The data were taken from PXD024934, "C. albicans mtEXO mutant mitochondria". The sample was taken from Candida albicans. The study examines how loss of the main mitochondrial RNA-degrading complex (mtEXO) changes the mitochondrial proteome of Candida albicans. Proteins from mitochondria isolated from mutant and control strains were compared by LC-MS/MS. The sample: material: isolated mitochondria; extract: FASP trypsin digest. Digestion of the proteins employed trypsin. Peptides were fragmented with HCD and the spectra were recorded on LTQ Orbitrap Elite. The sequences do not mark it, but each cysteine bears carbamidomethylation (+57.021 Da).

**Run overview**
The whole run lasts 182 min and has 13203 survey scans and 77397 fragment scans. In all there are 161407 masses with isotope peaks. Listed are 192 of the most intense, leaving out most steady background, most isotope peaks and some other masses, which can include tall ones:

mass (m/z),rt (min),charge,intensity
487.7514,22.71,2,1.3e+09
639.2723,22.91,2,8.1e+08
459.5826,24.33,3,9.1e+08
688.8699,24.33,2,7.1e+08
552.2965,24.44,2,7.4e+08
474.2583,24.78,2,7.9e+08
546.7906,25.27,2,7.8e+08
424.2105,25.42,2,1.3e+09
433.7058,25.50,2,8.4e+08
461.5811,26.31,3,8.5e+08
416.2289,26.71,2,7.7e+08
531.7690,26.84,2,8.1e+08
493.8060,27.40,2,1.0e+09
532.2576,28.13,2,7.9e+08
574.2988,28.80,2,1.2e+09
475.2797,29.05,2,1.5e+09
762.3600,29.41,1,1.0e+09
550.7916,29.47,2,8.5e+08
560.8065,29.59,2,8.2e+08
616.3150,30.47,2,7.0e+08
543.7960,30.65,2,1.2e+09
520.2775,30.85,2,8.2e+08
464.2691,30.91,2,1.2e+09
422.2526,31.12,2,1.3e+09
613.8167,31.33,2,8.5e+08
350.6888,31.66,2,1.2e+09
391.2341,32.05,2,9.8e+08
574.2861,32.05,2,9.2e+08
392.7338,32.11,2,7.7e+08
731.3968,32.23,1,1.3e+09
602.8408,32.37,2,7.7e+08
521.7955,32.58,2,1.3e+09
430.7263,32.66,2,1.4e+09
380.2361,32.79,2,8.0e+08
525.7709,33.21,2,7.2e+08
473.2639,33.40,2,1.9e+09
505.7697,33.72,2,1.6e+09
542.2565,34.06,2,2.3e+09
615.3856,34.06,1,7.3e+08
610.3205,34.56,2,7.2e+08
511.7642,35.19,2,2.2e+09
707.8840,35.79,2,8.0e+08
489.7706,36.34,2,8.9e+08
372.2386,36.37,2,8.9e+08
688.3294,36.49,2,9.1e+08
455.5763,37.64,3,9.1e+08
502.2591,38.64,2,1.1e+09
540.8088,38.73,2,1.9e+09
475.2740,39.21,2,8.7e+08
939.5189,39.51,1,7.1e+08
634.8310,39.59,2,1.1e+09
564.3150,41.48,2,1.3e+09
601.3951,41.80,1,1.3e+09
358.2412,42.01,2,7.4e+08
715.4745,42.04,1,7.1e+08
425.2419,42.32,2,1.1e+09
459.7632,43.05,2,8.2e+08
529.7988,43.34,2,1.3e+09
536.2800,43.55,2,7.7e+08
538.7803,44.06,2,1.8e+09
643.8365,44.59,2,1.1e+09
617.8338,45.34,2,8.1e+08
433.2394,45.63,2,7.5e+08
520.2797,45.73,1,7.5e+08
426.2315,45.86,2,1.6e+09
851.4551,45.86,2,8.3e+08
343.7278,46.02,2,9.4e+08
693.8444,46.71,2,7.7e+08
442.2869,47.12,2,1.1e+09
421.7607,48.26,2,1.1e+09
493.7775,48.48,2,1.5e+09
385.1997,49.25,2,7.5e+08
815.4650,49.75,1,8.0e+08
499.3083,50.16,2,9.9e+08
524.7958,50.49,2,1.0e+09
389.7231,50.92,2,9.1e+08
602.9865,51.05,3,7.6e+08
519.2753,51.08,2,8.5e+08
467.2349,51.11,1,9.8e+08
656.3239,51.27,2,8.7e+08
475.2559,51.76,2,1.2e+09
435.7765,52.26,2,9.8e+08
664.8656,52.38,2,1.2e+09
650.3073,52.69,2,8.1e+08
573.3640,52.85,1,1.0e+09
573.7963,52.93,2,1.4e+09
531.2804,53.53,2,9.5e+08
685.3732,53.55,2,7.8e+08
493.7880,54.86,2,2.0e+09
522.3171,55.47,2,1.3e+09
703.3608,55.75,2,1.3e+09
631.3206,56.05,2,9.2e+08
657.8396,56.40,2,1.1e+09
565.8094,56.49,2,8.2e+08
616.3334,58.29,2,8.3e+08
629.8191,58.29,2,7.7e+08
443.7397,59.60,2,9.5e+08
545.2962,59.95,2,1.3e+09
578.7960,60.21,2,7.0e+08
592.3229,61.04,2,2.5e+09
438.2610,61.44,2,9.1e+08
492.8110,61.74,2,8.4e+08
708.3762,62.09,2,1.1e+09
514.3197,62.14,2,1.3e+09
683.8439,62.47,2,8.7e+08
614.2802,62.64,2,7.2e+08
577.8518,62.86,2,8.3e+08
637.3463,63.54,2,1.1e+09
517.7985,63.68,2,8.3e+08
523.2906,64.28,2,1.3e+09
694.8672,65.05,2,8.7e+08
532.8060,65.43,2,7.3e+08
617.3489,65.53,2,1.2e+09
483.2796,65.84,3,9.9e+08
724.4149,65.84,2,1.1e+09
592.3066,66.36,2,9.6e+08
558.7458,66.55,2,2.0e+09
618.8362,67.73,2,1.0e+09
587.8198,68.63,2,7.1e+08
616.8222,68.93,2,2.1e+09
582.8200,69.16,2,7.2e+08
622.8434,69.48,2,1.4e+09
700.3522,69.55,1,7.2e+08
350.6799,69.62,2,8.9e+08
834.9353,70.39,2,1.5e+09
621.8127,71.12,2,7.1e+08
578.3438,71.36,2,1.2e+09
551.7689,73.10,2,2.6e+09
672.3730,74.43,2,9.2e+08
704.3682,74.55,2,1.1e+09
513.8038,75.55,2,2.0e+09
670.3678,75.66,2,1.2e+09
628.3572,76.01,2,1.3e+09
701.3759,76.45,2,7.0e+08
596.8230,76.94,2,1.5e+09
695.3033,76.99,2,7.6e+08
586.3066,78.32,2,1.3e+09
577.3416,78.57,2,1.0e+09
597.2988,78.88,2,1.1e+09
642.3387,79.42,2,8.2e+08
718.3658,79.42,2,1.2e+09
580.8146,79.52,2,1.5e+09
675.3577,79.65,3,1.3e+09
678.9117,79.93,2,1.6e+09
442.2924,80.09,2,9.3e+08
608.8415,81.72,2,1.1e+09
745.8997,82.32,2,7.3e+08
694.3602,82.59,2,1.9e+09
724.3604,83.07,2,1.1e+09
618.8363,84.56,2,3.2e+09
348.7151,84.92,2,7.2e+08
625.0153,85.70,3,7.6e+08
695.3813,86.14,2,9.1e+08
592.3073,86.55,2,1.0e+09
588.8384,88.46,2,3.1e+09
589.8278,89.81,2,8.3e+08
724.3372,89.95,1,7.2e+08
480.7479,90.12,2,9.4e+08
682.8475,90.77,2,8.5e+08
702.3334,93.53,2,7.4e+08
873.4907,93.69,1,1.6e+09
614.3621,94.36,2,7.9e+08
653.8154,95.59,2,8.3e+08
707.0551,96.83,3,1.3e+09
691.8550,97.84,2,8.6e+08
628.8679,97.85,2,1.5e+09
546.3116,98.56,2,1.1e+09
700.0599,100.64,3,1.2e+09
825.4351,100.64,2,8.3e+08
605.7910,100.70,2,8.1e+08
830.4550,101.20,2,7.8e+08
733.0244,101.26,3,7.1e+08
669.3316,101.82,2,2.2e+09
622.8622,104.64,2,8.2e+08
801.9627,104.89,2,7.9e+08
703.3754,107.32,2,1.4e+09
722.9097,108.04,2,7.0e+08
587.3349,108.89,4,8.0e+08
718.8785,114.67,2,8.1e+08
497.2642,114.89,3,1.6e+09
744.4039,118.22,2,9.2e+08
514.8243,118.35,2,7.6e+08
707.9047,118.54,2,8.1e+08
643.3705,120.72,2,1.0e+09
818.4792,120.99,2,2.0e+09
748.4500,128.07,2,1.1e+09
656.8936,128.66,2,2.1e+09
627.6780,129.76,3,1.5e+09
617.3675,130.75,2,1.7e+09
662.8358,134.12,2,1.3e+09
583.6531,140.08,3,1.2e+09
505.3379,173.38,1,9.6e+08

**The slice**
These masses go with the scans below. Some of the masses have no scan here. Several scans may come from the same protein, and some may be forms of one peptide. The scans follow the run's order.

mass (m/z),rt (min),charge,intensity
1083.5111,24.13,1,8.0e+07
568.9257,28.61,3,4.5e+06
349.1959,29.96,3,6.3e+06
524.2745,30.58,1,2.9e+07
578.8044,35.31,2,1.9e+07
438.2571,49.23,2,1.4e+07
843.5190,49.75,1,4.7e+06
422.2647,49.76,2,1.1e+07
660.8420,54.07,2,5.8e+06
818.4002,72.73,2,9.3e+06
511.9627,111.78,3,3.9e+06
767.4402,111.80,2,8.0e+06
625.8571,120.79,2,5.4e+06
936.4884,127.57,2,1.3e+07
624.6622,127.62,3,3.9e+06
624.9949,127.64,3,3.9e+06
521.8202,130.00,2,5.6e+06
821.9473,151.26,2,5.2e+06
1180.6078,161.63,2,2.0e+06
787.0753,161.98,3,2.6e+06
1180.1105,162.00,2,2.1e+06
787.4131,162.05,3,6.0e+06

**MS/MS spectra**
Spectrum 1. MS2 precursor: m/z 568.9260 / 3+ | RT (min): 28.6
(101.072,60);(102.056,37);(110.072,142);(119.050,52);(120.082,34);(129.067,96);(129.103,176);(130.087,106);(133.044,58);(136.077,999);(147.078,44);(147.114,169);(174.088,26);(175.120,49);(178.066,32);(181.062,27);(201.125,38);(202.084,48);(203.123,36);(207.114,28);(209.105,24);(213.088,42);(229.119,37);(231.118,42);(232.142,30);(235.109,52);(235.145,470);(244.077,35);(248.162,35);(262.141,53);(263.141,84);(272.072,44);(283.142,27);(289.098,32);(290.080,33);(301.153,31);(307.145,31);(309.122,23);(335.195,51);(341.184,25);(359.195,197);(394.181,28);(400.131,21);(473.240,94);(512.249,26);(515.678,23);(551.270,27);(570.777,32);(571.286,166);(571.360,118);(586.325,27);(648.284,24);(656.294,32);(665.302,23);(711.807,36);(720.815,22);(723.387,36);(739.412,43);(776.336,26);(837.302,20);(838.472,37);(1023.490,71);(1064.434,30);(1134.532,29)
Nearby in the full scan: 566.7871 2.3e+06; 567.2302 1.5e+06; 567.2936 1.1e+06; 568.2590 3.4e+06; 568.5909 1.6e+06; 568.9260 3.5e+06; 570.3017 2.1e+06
Rank 1: YVECQGQDHINPDK at M+2, high, 99%
Identified fragments: Imm-Q = 101.072, Imm-E = 102.056, Imm-H = 110.072, y1-H2O = 129.103, y1-NH3 = 130.087, Imm-C(cam) = 133.044, Imm-Y = 136.077, y1 = 147.114, internal VE-CO = 201.125, internal PD = 213.088, internal VE = 229.119, a2 = 235.145, y2 = 262.141, b2 = 263.141, internal EC-H2O = 272.072, internal CQ = 289.098, internal EC = 290.080, y3-H2O = 341.184, y3 = 359.195, y4 = 473.240, y9 2+ = 512.249, y5 = 586.325, y11 2+ = 656.294, y12-H2O 2+ = 711.807, y12 2+ = 720.815, y6 = 723.387, y9 = 1023.490, y10-NH3 = 1134.532

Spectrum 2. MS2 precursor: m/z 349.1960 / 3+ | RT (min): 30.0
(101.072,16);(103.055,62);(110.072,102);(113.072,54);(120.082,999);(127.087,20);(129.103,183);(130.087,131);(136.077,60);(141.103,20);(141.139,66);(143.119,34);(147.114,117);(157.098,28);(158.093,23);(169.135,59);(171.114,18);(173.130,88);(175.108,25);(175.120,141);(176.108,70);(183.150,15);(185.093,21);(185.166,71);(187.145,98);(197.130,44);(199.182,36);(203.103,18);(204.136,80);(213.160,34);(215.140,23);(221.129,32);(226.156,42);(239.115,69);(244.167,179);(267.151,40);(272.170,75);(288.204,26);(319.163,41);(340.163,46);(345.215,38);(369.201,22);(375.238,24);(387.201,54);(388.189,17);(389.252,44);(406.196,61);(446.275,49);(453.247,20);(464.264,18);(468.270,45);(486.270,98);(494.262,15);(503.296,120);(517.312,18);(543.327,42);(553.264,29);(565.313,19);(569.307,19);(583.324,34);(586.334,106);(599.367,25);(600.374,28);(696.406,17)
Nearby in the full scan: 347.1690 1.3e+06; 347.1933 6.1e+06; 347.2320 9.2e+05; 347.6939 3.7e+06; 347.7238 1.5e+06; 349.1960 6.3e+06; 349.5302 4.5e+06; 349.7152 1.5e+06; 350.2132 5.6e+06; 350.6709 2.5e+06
Rank 1: FTTLTHTPK, high, 99%
Identified fragments: Imm-H = 110.072, Imm-F = 120.082, y1-H2O = 129.103, y1-NH3 = 130.087, y1 = 147.114, a2 = 221.129, y2-H2O = 226.156, y2 = 244.167, internal THT = 340.163, y3 = 345.215, internal TLTH = 453.247, y4-H2O = 464.264, y5-H2O = 565.313, y5 = 583.324, y6 = 696.406

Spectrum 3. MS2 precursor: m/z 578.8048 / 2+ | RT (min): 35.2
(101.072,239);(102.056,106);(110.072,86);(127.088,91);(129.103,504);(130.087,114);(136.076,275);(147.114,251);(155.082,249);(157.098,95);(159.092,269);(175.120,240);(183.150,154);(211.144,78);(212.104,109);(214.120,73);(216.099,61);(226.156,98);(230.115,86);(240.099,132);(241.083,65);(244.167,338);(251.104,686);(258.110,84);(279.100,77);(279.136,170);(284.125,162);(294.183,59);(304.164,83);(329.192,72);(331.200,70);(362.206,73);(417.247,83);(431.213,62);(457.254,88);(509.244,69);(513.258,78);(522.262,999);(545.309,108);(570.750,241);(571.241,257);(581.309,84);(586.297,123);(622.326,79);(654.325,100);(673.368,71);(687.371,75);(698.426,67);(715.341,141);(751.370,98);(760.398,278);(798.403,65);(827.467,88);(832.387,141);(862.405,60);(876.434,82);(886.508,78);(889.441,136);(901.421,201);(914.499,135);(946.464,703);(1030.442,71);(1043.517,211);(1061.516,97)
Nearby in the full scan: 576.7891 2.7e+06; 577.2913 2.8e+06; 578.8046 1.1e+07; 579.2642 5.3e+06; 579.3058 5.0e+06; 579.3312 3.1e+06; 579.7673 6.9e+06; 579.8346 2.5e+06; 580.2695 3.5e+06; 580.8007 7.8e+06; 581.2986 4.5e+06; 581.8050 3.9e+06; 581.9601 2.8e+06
Rank 1: LPGESQQIER, high, 99%
Identified fragments: Imm-Q = 101.072, Imm-E = 102.056, y1 = 175.120, a2 = 183.150, b2 = 211.144, internal PGE = 284.125, y2 = 304.164, y3 = 417.247, y9-H2O 2+ = 513.258, y9 2+ = 522.262, y4 = 545.309, y5 = 673.368, y6 = 760.398, y7 = 889.441, y8 = 946.464, y9 = 1043.517
Looks chimeric with: RVSIIEESPK, 2+, precursor 579.33. Ions: y1 = 147.114, y2 = 244.167, y3 = 331.200, b6 = 698.426, b7 = 827.467, b8 = 914.499

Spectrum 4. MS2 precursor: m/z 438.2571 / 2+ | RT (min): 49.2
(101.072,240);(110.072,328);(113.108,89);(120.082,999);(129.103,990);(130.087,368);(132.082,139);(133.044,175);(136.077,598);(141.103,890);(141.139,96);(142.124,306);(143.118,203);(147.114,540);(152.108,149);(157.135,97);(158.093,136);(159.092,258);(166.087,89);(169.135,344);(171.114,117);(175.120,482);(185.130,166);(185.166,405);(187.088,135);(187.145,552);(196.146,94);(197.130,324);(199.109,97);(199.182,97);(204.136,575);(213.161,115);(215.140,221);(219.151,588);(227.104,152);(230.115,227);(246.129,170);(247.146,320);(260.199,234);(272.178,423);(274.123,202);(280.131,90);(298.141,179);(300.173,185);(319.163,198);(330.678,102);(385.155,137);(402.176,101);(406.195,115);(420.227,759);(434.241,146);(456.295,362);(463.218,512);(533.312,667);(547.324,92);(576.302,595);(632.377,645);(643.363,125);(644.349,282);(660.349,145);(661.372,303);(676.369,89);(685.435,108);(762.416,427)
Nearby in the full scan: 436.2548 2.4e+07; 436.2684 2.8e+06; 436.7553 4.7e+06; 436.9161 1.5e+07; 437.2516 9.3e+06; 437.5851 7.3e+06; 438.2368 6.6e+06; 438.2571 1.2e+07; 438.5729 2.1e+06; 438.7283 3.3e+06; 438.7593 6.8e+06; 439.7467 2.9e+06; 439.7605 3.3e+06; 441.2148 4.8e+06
Rank 1: LTQICLK, high, 99%
Identified fragments: Imm-Q = 101.072, y1-H2O = 129.103, y1-NH3 = 130.087, Imm-C(cam) = 133.044, y1 = 147.114, a2 = 187.145, b2-H2O = 197.130, b2 = 215.140, y2 = 260.199, y3 = 420.227, y4 = 533.312, y5-NH3 = 644.349, y5 = 661.372, y6 = 762.416

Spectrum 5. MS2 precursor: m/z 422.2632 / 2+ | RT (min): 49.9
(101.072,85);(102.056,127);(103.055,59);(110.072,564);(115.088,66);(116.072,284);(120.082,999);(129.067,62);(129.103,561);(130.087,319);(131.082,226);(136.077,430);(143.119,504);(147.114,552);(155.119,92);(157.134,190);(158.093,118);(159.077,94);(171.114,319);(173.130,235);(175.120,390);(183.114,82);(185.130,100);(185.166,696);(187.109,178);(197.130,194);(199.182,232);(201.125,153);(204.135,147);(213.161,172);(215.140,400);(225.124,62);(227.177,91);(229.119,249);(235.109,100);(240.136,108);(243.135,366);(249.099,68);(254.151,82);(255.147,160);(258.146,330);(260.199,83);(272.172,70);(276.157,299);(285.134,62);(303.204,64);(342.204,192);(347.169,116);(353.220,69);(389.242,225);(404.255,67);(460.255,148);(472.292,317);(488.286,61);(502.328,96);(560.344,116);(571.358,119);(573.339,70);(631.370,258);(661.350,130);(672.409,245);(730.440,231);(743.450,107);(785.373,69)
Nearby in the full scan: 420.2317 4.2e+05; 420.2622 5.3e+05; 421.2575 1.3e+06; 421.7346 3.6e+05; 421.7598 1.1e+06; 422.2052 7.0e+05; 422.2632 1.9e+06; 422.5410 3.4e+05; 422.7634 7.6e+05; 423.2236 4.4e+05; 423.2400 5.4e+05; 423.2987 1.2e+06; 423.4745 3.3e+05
Rank 1: IVEIIEK, high, 99%
Identified fragments: Imm-E = 102.056, y1-H2O = 129.103, y1-NH3 = 130.087, y1 = 147.114, a2 = 185.166, b2 = 213.161, y2-H2O = 258.146, y2 = 276.157, b3 = 342.204, y3 = 389.242, y4 = 502.328, y5 = 631.370, y6 = 730.440

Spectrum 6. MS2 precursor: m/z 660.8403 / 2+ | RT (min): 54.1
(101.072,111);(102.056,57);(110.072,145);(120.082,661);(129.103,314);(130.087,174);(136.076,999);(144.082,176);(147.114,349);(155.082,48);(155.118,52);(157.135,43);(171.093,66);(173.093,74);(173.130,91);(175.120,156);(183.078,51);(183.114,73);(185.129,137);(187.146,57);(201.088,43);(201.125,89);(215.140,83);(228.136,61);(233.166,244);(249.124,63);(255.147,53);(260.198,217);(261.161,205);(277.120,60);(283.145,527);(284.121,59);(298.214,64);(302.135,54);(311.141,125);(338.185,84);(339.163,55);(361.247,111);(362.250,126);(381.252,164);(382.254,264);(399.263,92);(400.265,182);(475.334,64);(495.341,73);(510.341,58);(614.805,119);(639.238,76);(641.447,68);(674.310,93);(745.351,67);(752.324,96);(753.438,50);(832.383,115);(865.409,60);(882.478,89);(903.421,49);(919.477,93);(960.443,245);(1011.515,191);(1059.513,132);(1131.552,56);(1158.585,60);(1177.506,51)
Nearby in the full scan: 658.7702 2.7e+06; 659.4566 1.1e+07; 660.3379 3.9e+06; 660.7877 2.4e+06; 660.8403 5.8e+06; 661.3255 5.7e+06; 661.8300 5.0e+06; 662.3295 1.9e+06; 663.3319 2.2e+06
Rank 1: EATVETDNSILK at M+1, medium, 80%
Identified fragments: a1 = 102.056, y1-H2O = 129.103, y1-NH3 = 130.087, y1 = 147.114, a2 = 173.093, b2-H2O = 183.078, b2 = 201.088, y2 = 260.198, b3 = 302.135, y8 = 919.477

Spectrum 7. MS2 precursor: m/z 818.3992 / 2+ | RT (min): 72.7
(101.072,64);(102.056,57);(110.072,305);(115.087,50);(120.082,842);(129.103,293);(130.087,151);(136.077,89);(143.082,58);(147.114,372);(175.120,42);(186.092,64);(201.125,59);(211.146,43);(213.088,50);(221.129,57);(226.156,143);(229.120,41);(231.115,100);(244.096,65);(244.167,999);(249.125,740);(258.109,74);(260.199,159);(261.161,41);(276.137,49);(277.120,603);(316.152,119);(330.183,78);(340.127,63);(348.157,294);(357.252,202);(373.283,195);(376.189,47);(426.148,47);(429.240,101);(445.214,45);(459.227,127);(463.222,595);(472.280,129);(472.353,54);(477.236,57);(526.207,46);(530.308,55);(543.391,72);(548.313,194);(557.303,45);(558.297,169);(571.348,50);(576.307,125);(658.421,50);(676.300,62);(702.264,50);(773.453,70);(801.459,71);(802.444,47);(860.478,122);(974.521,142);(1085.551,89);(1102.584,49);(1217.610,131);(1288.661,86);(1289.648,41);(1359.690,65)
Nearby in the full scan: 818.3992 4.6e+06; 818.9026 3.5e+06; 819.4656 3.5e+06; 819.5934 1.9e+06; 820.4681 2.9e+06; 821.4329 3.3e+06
Rank 1: FEAADQNSDDAVLLK, high, 99%
Identified fragments: Imm-Q = 101.072, Imm-E = 102.056, internal AA-CO = 115.087, Imm-F = 120.082, y1-H2O = 129.103, y1-NH3 = 130.087, internal AA = 143.082, y1 = 147.114, internal DQ = 244.096, a2 = 249.125, internal AAD = 258.109, y2 = 260.199, b2 = 277.120, b3 = 348.157, y3 = 373.283, y4 = 472.353, y5 = 543.391, y6 = 658.421, y7 = 773.453, y8 = 860.478, y9 = 974.521, y10-NH3 = 1085.551, y10 = 1102.584, y11 = 1217.610, y12 = 1288.661, y13 = 1359.690

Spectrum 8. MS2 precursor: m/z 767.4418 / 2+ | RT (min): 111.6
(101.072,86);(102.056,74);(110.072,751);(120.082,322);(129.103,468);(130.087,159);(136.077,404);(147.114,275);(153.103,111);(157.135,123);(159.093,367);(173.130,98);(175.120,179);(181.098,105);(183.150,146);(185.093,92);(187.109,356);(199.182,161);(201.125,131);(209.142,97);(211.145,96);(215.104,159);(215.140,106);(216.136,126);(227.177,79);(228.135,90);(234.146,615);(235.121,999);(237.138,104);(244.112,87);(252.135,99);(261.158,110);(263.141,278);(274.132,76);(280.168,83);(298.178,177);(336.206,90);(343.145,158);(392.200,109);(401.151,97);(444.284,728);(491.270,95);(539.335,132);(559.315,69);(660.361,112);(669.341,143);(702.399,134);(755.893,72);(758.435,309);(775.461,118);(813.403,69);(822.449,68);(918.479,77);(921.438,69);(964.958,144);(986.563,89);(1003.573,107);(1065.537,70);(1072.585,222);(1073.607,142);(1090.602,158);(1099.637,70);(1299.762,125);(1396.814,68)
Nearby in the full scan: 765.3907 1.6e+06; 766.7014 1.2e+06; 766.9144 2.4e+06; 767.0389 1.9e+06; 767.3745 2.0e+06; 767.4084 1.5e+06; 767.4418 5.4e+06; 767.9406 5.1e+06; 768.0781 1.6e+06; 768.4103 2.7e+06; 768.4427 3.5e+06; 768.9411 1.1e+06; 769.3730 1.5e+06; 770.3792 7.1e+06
Rank 1: HPSLLNLVTDPISK, high, 99%
Identified fragments: Imm-H = 110.072, y1-H2O = 129.103, y1-NH3 = 130.087, y1 = 147.114, internal SL-CO = 173.130, internal PI-CO = 183.150, internal PS = 185.093, internal LL-CO = 199.182, internal SL = 201.125, internal PI = 211.145, y2-H2O = 216.136, internal LL = 227.177, internal LN = 228.135, y2 = 234.146, b2 = 235.121, internal PSL-H2O = 280.168, internal PSL = 298.178, y4 = 444.284, y5 = 559.315, y6 = 660.361, precursor-H2O 2+ = 758.435, y9 = 986.563, b10-H2O = 1072.585, b10 = 1090.602, y10 = 1099.637, y12 = 1299.762, y13 = 1396.814

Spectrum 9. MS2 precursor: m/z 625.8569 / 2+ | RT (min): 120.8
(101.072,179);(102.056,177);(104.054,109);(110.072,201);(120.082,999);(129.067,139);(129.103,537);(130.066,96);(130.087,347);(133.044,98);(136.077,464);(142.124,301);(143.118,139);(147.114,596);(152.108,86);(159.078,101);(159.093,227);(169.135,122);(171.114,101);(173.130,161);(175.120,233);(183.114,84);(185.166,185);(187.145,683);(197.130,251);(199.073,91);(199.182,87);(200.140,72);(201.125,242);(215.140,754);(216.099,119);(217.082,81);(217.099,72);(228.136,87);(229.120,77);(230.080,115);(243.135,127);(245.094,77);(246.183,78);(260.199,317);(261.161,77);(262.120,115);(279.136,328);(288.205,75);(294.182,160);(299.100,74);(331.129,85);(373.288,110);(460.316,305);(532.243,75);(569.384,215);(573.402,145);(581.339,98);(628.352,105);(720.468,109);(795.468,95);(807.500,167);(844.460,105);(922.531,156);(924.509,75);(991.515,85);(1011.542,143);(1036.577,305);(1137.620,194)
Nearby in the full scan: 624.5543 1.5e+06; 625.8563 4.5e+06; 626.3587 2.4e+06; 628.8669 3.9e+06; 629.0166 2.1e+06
Rank 1: ITNDSFLSILK, high, 99%
Identified fragments: Imm-F = 120.082, y1-H2O = 129.103, y1-NH3 = 130.087, y1 = 147.114, internal LS-CO = 173.130, internal LS-H2O = 183.114, a2 = 187.145, b2-H2O = 197.130, internal LS = 201.125, b2 = 215.140, internal TN = 216.099, internal ND = 230.080, y2 = 260.199, internal FL = 261.161, internal TND = 331.129, y3 = 373.288, y4 = 460.316, y5 = 573.402, y6 = 720.468, y7 = 807.500, y8 = 922.531, b9 = 991.515, y9 = 1036.577, y10 = 1137.620

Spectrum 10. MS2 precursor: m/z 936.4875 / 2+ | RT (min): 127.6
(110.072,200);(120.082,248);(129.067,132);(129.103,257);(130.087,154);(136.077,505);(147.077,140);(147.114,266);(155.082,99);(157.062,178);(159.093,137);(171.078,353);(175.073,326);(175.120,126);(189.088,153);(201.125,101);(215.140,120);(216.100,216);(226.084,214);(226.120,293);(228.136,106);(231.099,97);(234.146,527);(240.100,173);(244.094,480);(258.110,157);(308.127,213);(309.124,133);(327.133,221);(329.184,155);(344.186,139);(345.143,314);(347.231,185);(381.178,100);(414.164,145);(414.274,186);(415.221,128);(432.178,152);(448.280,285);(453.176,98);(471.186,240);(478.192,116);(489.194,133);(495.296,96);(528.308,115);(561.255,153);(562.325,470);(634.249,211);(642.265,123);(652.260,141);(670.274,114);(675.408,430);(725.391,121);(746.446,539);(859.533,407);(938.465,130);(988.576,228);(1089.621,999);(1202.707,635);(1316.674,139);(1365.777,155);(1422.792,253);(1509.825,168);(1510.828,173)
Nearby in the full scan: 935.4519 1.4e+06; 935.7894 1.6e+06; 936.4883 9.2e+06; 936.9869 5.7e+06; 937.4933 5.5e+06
Rank 1: SSSTSGYITELALNTISK, high, 99%
Identified fragments: y1-H2O = 129.103, y1-NH3 = 130.087, Imm-Y = 136.077, a2 = 147.077, y1 = 147.114, b2-H2O = 157.062, internal ST-H2O = 171.078, b2 = 175.073, internal ST = 189.088, internal IS = 201.125, internal IT = 215.140, internal NT = 216.100, internal LN = 228.136, internal TE = 231.099, y2 = 234.146, b3-H2O = 244.094, internal SGY = 308.127, internal LNT = 329.184, internal ITE = 344.186, b4-H2O = 345.143, y3 = 347.231, internal TELA = 415.221, b5-H2O = 432.178, y4 = 448.280, b6-H2O = 489.194, y5 = 562.325, b7-H2O = 652.260, b7 = 670.274, y6 = 675.408, y7 = 746.446, y8 = 859.533, y9 = 988.576, y10 = 1089.621, y11 = 1202.707, y12 = 1365.777, y13 = 1422.792, y14 = 1509.825, y14 isotope = 1510.828

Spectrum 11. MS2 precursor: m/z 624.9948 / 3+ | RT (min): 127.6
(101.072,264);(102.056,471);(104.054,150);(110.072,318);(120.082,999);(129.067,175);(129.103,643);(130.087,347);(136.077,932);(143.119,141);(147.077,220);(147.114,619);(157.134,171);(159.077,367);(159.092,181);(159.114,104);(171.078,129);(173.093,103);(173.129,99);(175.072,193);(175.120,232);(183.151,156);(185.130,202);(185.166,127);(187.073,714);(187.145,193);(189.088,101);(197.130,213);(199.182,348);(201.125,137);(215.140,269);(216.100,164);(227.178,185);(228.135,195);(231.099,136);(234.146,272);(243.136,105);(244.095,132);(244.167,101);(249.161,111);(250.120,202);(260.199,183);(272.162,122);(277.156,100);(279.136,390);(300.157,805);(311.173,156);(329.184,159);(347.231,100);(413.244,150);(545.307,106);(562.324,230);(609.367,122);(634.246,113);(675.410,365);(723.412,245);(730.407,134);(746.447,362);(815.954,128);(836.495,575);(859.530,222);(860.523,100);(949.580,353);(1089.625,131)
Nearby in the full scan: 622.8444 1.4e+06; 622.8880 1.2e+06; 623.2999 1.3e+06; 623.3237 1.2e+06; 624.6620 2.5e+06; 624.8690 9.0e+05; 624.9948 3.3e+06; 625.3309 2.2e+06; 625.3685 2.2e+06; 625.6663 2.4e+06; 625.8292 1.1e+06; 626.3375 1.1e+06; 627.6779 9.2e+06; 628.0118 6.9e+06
Rank 1: SSSTSGYITELALNTISK at M+1, high, 99%
Identified fragments: Imm-E = 102.056, y1-H2O = 129.103, y1-NH3 = 130.087, Imm-Y = 136.077, a2 = 147.077, y1 = 147.114, b2 = 175.072, y2 = 234.146, b3-H2O = 244.095, internal LNT-H2O = 311.173, internal LNT = 329.184, y3 = 347.231, y10 2+ = 545.307, y5 = 562.324, y6 = 675.410, y7 = 746.447, y8 = 859.530, y10 = 1089.625

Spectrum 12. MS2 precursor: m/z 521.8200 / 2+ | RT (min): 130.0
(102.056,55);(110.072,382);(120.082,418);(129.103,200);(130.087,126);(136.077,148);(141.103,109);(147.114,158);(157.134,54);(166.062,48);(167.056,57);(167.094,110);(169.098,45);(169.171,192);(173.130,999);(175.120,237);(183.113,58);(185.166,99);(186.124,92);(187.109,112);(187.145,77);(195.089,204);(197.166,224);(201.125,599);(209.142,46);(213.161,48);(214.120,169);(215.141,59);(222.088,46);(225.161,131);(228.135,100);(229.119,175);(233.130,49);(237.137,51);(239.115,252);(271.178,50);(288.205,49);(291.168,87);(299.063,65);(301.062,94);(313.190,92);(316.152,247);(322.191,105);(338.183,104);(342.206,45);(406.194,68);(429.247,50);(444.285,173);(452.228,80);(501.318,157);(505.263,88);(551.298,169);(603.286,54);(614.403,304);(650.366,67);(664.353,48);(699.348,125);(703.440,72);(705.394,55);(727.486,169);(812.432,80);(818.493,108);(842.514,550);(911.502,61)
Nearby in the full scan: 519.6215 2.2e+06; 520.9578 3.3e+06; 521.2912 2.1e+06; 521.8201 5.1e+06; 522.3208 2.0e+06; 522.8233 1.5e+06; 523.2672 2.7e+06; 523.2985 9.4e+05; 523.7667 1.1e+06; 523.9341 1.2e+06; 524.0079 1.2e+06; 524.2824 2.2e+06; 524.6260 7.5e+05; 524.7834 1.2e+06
Rank 1: SLDILNVLR, high, 99%
Identified fragments: a2 = 173.130, y1 = 175.120, b2-H2O = 183.113, b2 = 201.125, y2-NH3 = 271.178, y2 = 288.205, b3 = 316.152, internal LDI = 342.206, y4 = 501.318, y5 = 614.403, y6 = 727.486, y7 = 842.514
Looks chimeric with: THVNVVVIGHVDSGK, 3+, precursor 520.96. Ions: y1 = 147.114, b2 = 239.115, y3 = 291.168, b3 = 338.183, y4 = 406.194, b4 = 452.228, y5 = 505.263, b5 = 551.298, b6 = 650.366, y7 = 699.348, y8 = 812.432, y9 = 911.502

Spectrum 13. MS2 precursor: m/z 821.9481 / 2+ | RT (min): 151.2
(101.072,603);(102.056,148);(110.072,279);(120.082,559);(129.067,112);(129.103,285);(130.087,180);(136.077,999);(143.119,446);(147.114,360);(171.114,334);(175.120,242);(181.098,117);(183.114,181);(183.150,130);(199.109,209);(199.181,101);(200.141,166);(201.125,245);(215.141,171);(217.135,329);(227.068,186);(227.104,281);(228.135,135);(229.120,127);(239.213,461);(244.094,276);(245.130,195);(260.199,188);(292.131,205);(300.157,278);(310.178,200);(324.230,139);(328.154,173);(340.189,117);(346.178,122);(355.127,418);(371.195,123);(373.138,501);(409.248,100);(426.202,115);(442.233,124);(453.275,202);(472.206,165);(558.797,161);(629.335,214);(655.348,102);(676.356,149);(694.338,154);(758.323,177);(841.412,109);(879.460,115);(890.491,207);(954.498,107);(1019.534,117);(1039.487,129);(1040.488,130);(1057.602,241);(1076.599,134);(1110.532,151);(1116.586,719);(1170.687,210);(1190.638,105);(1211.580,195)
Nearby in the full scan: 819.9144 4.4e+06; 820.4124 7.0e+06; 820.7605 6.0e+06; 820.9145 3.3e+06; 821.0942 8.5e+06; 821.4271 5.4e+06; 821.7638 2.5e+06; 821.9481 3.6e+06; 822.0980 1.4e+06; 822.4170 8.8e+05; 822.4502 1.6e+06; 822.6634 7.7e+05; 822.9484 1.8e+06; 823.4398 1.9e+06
Rank 1: EDQVITTLIGYVYK at M+1, high, 99%
Identified fragments: Imm-Q = 101.072, a1 = 102.056, y1-H2O = 129.103, y1-NH3 = 130.087, Imm-Y = 136.077, y1 = 147.114, b2-H2O = 227.068, y2 = 310.178, b3-H2O = 355.127, b3 = 373.138, y3 = 409.248, internal YVY = 426.202, b4 = 472.206, y5 = 629.335, y9 = 1057.602, y10 = 1170.687

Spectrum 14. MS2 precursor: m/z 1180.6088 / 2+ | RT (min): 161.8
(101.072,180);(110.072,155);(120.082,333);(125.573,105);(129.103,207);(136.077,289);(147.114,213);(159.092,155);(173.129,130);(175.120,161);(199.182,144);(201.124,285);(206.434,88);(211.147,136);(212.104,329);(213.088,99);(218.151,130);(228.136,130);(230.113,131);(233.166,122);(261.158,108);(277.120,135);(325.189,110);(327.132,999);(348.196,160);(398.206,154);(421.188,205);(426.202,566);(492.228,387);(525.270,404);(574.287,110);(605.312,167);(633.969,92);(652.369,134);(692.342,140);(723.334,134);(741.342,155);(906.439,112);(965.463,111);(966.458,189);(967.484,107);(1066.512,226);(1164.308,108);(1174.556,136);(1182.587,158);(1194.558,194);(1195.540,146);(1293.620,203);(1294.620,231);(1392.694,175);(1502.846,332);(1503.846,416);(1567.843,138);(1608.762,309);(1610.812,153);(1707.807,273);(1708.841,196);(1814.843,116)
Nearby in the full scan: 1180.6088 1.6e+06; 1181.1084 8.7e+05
Rank 1: LLPNDVVSEVVQTCLSLACNK at M+1, high, 98%
Identified fragments: Imm-Q = 101.072, y1-H2O = 129.103, y1 = 147.114, a2 = 199.182, y2 = 261.158, internal LPN = 325.189, internal PND = 327.132, y3 = 421.188, internal PNDV = 426.202, y4 = 492.228, internal PNDVV = 525.270, y5 = 605.312, b6 = 652.369, y6 = 692.342, y8 = 965.463, y8 isotope = 966.458, y9 = 1066.512, y10 = 1194.558, y11 = 1293.620, y11 isotope = 1294.620, y12 = 1392.694, y14 = 1608.762, y15 = 1707.807

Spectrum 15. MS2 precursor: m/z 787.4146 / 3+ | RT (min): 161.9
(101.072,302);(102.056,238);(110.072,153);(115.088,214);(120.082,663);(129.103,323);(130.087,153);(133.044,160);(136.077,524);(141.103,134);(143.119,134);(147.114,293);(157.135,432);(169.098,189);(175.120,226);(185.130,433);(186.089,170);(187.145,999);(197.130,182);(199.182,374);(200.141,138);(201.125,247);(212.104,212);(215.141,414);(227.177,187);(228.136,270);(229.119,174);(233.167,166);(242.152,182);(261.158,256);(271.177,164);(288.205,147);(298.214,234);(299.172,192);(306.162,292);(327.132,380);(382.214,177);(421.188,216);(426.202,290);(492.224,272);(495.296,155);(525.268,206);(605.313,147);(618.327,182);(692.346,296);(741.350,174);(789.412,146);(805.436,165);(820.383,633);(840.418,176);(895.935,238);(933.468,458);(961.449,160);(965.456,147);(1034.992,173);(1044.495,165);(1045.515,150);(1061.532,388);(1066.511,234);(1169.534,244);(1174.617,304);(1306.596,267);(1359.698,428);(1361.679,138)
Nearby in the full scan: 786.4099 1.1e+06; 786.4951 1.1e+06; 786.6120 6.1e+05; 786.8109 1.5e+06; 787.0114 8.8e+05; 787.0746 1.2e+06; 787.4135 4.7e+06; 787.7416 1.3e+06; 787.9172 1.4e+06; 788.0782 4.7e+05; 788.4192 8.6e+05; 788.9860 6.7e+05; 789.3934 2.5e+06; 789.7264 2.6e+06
Rank 1: LLPNDVVSEVVQTCLSLACNK at M+1, fairly high, 95%
Identified fragments: Imm-Q = 101.072, Imm-E = 102.056, y1-H2O = 129.103, y1-NH3 = 130.087, Imm-C(cam) = 133.044, y1 = 147.114, a2 = 199.182, b2 = 227.177, y2 = 261.158, y3 = 421.188, y4 = 492.224, y5 = 605.313, y6 = 692.346, y7 = 805.436, y8 = 965.456, y9 = 1066.511

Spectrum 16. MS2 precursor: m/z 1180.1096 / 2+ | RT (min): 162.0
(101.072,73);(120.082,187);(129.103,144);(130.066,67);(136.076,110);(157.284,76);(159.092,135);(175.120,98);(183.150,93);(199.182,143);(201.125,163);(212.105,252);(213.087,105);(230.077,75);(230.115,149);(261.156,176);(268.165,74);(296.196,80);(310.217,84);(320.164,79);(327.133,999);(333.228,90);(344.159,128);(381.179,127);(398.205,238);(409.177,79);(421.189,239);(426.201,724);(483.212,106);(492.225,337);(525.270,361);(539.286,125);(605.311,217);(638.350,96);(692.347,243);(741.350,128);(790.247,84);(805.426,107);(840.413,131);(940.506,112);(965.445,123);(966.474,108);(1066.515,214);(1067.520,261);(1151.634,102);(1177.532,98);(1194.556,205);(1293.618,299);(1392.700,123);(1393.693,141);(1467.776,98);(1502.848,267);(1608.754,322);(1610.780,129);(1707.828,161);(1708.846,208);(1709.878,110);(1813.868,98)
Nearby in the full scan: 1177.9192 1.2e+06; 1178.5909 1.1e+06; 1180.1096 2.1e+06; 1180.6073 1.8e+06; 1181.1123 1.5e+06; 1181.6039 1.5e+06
Rank 1: LLPNDVVSEVVQTCLSLACNK, high, 99%
Identified fragments: Imm-Q = 101.072, y1-H2O = 129.103, a2 = 199.182, y2 = 261.156, internal PND = 327.133, y3 = 421.189, internal PNDV = 426.201, y4 = 492.225, internal PNDVV = 525.270, y5 = 605.311, y6 = 692.347, y7 = 805.426, y8 = 965.445, y9 = 1066.515, y9 isotope = 1067.520, y10-NH3 = 1177.532, y10 = 1194.556, y11 = 1293.618, y12 = 1392.700, y12 isotope = 1393.693, y14 = 1608.754, y15 = 1707.828, y15 isotope = 1708.846

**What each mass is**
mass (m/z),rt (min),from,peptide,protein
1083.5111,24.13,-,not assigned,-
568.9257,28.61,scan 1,YVECQGQDHINPDK at M+2,GEA2
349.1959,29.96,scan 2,FTTLTHTPK,GEA2
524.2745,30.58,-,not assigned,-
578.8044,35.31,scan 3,LPGESQQIER,GEA2
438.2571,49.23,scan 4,LTQICLK,GEA2
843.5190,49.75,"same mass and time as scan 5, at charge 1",IVEIIEK,GEA2
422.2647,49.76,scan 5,IVEIIEK,GEA2
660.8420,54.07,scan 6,EATVETDNSILK at M+1 (uncertain),"GEA2, if the peptide is right"
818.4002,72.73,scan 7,FEAADQNSDDAVLLK,GEA2
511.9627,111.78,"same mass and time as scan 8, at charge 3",HPSLLNLVTDPISK,GEA2
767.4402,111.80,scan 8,HPSLLNLVTDPISK,GEA2
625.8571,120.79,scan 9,ITNDSFLSILK,GEA2
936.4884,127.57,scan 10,SSSTSGYITELALNTISK,GEA2
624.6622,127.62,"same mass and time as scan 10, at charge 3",SSSTSGYITELALNTISK,GEA2
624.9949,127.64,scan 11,SSSTSGYITELALNTISK at M+1,GEA2
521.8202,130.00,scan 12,SLDILNVLR,GEA2
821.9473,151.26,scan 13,EDQVITTLIGYVYK at M+1,GEA2
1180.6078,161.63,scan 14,LLPNDVVSEVVQTCLSLACNK at M+1,GEA2
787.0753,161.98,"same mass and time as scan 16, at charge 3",LLPNDVVSEVVQTCLSLACNK,GEA2
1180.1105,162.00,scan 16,LLPNDVVSEVVQTCLSLACNK,GEA2
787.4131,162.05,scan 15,LLPNDVVSEVVQTCLSLACNK at M+1,GEA2

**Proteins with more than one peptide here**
- Scans 1, 2, 3, 4, 5, 7, 8, 9, 10, 11, 12, 13, 14, 15 and 16: 12 peptides of Arf family guanine nucleotide exchange factor (GEA2, A0A1D8PJ74). These scans cover residues 168-185, 215-229, 245-265, 466-479, 737-746, 755-768, 908-928, 945-953, 1010-1016, 1075-1085 and 1109-1117 of its 1127 residues. Scan 6 may belong here too.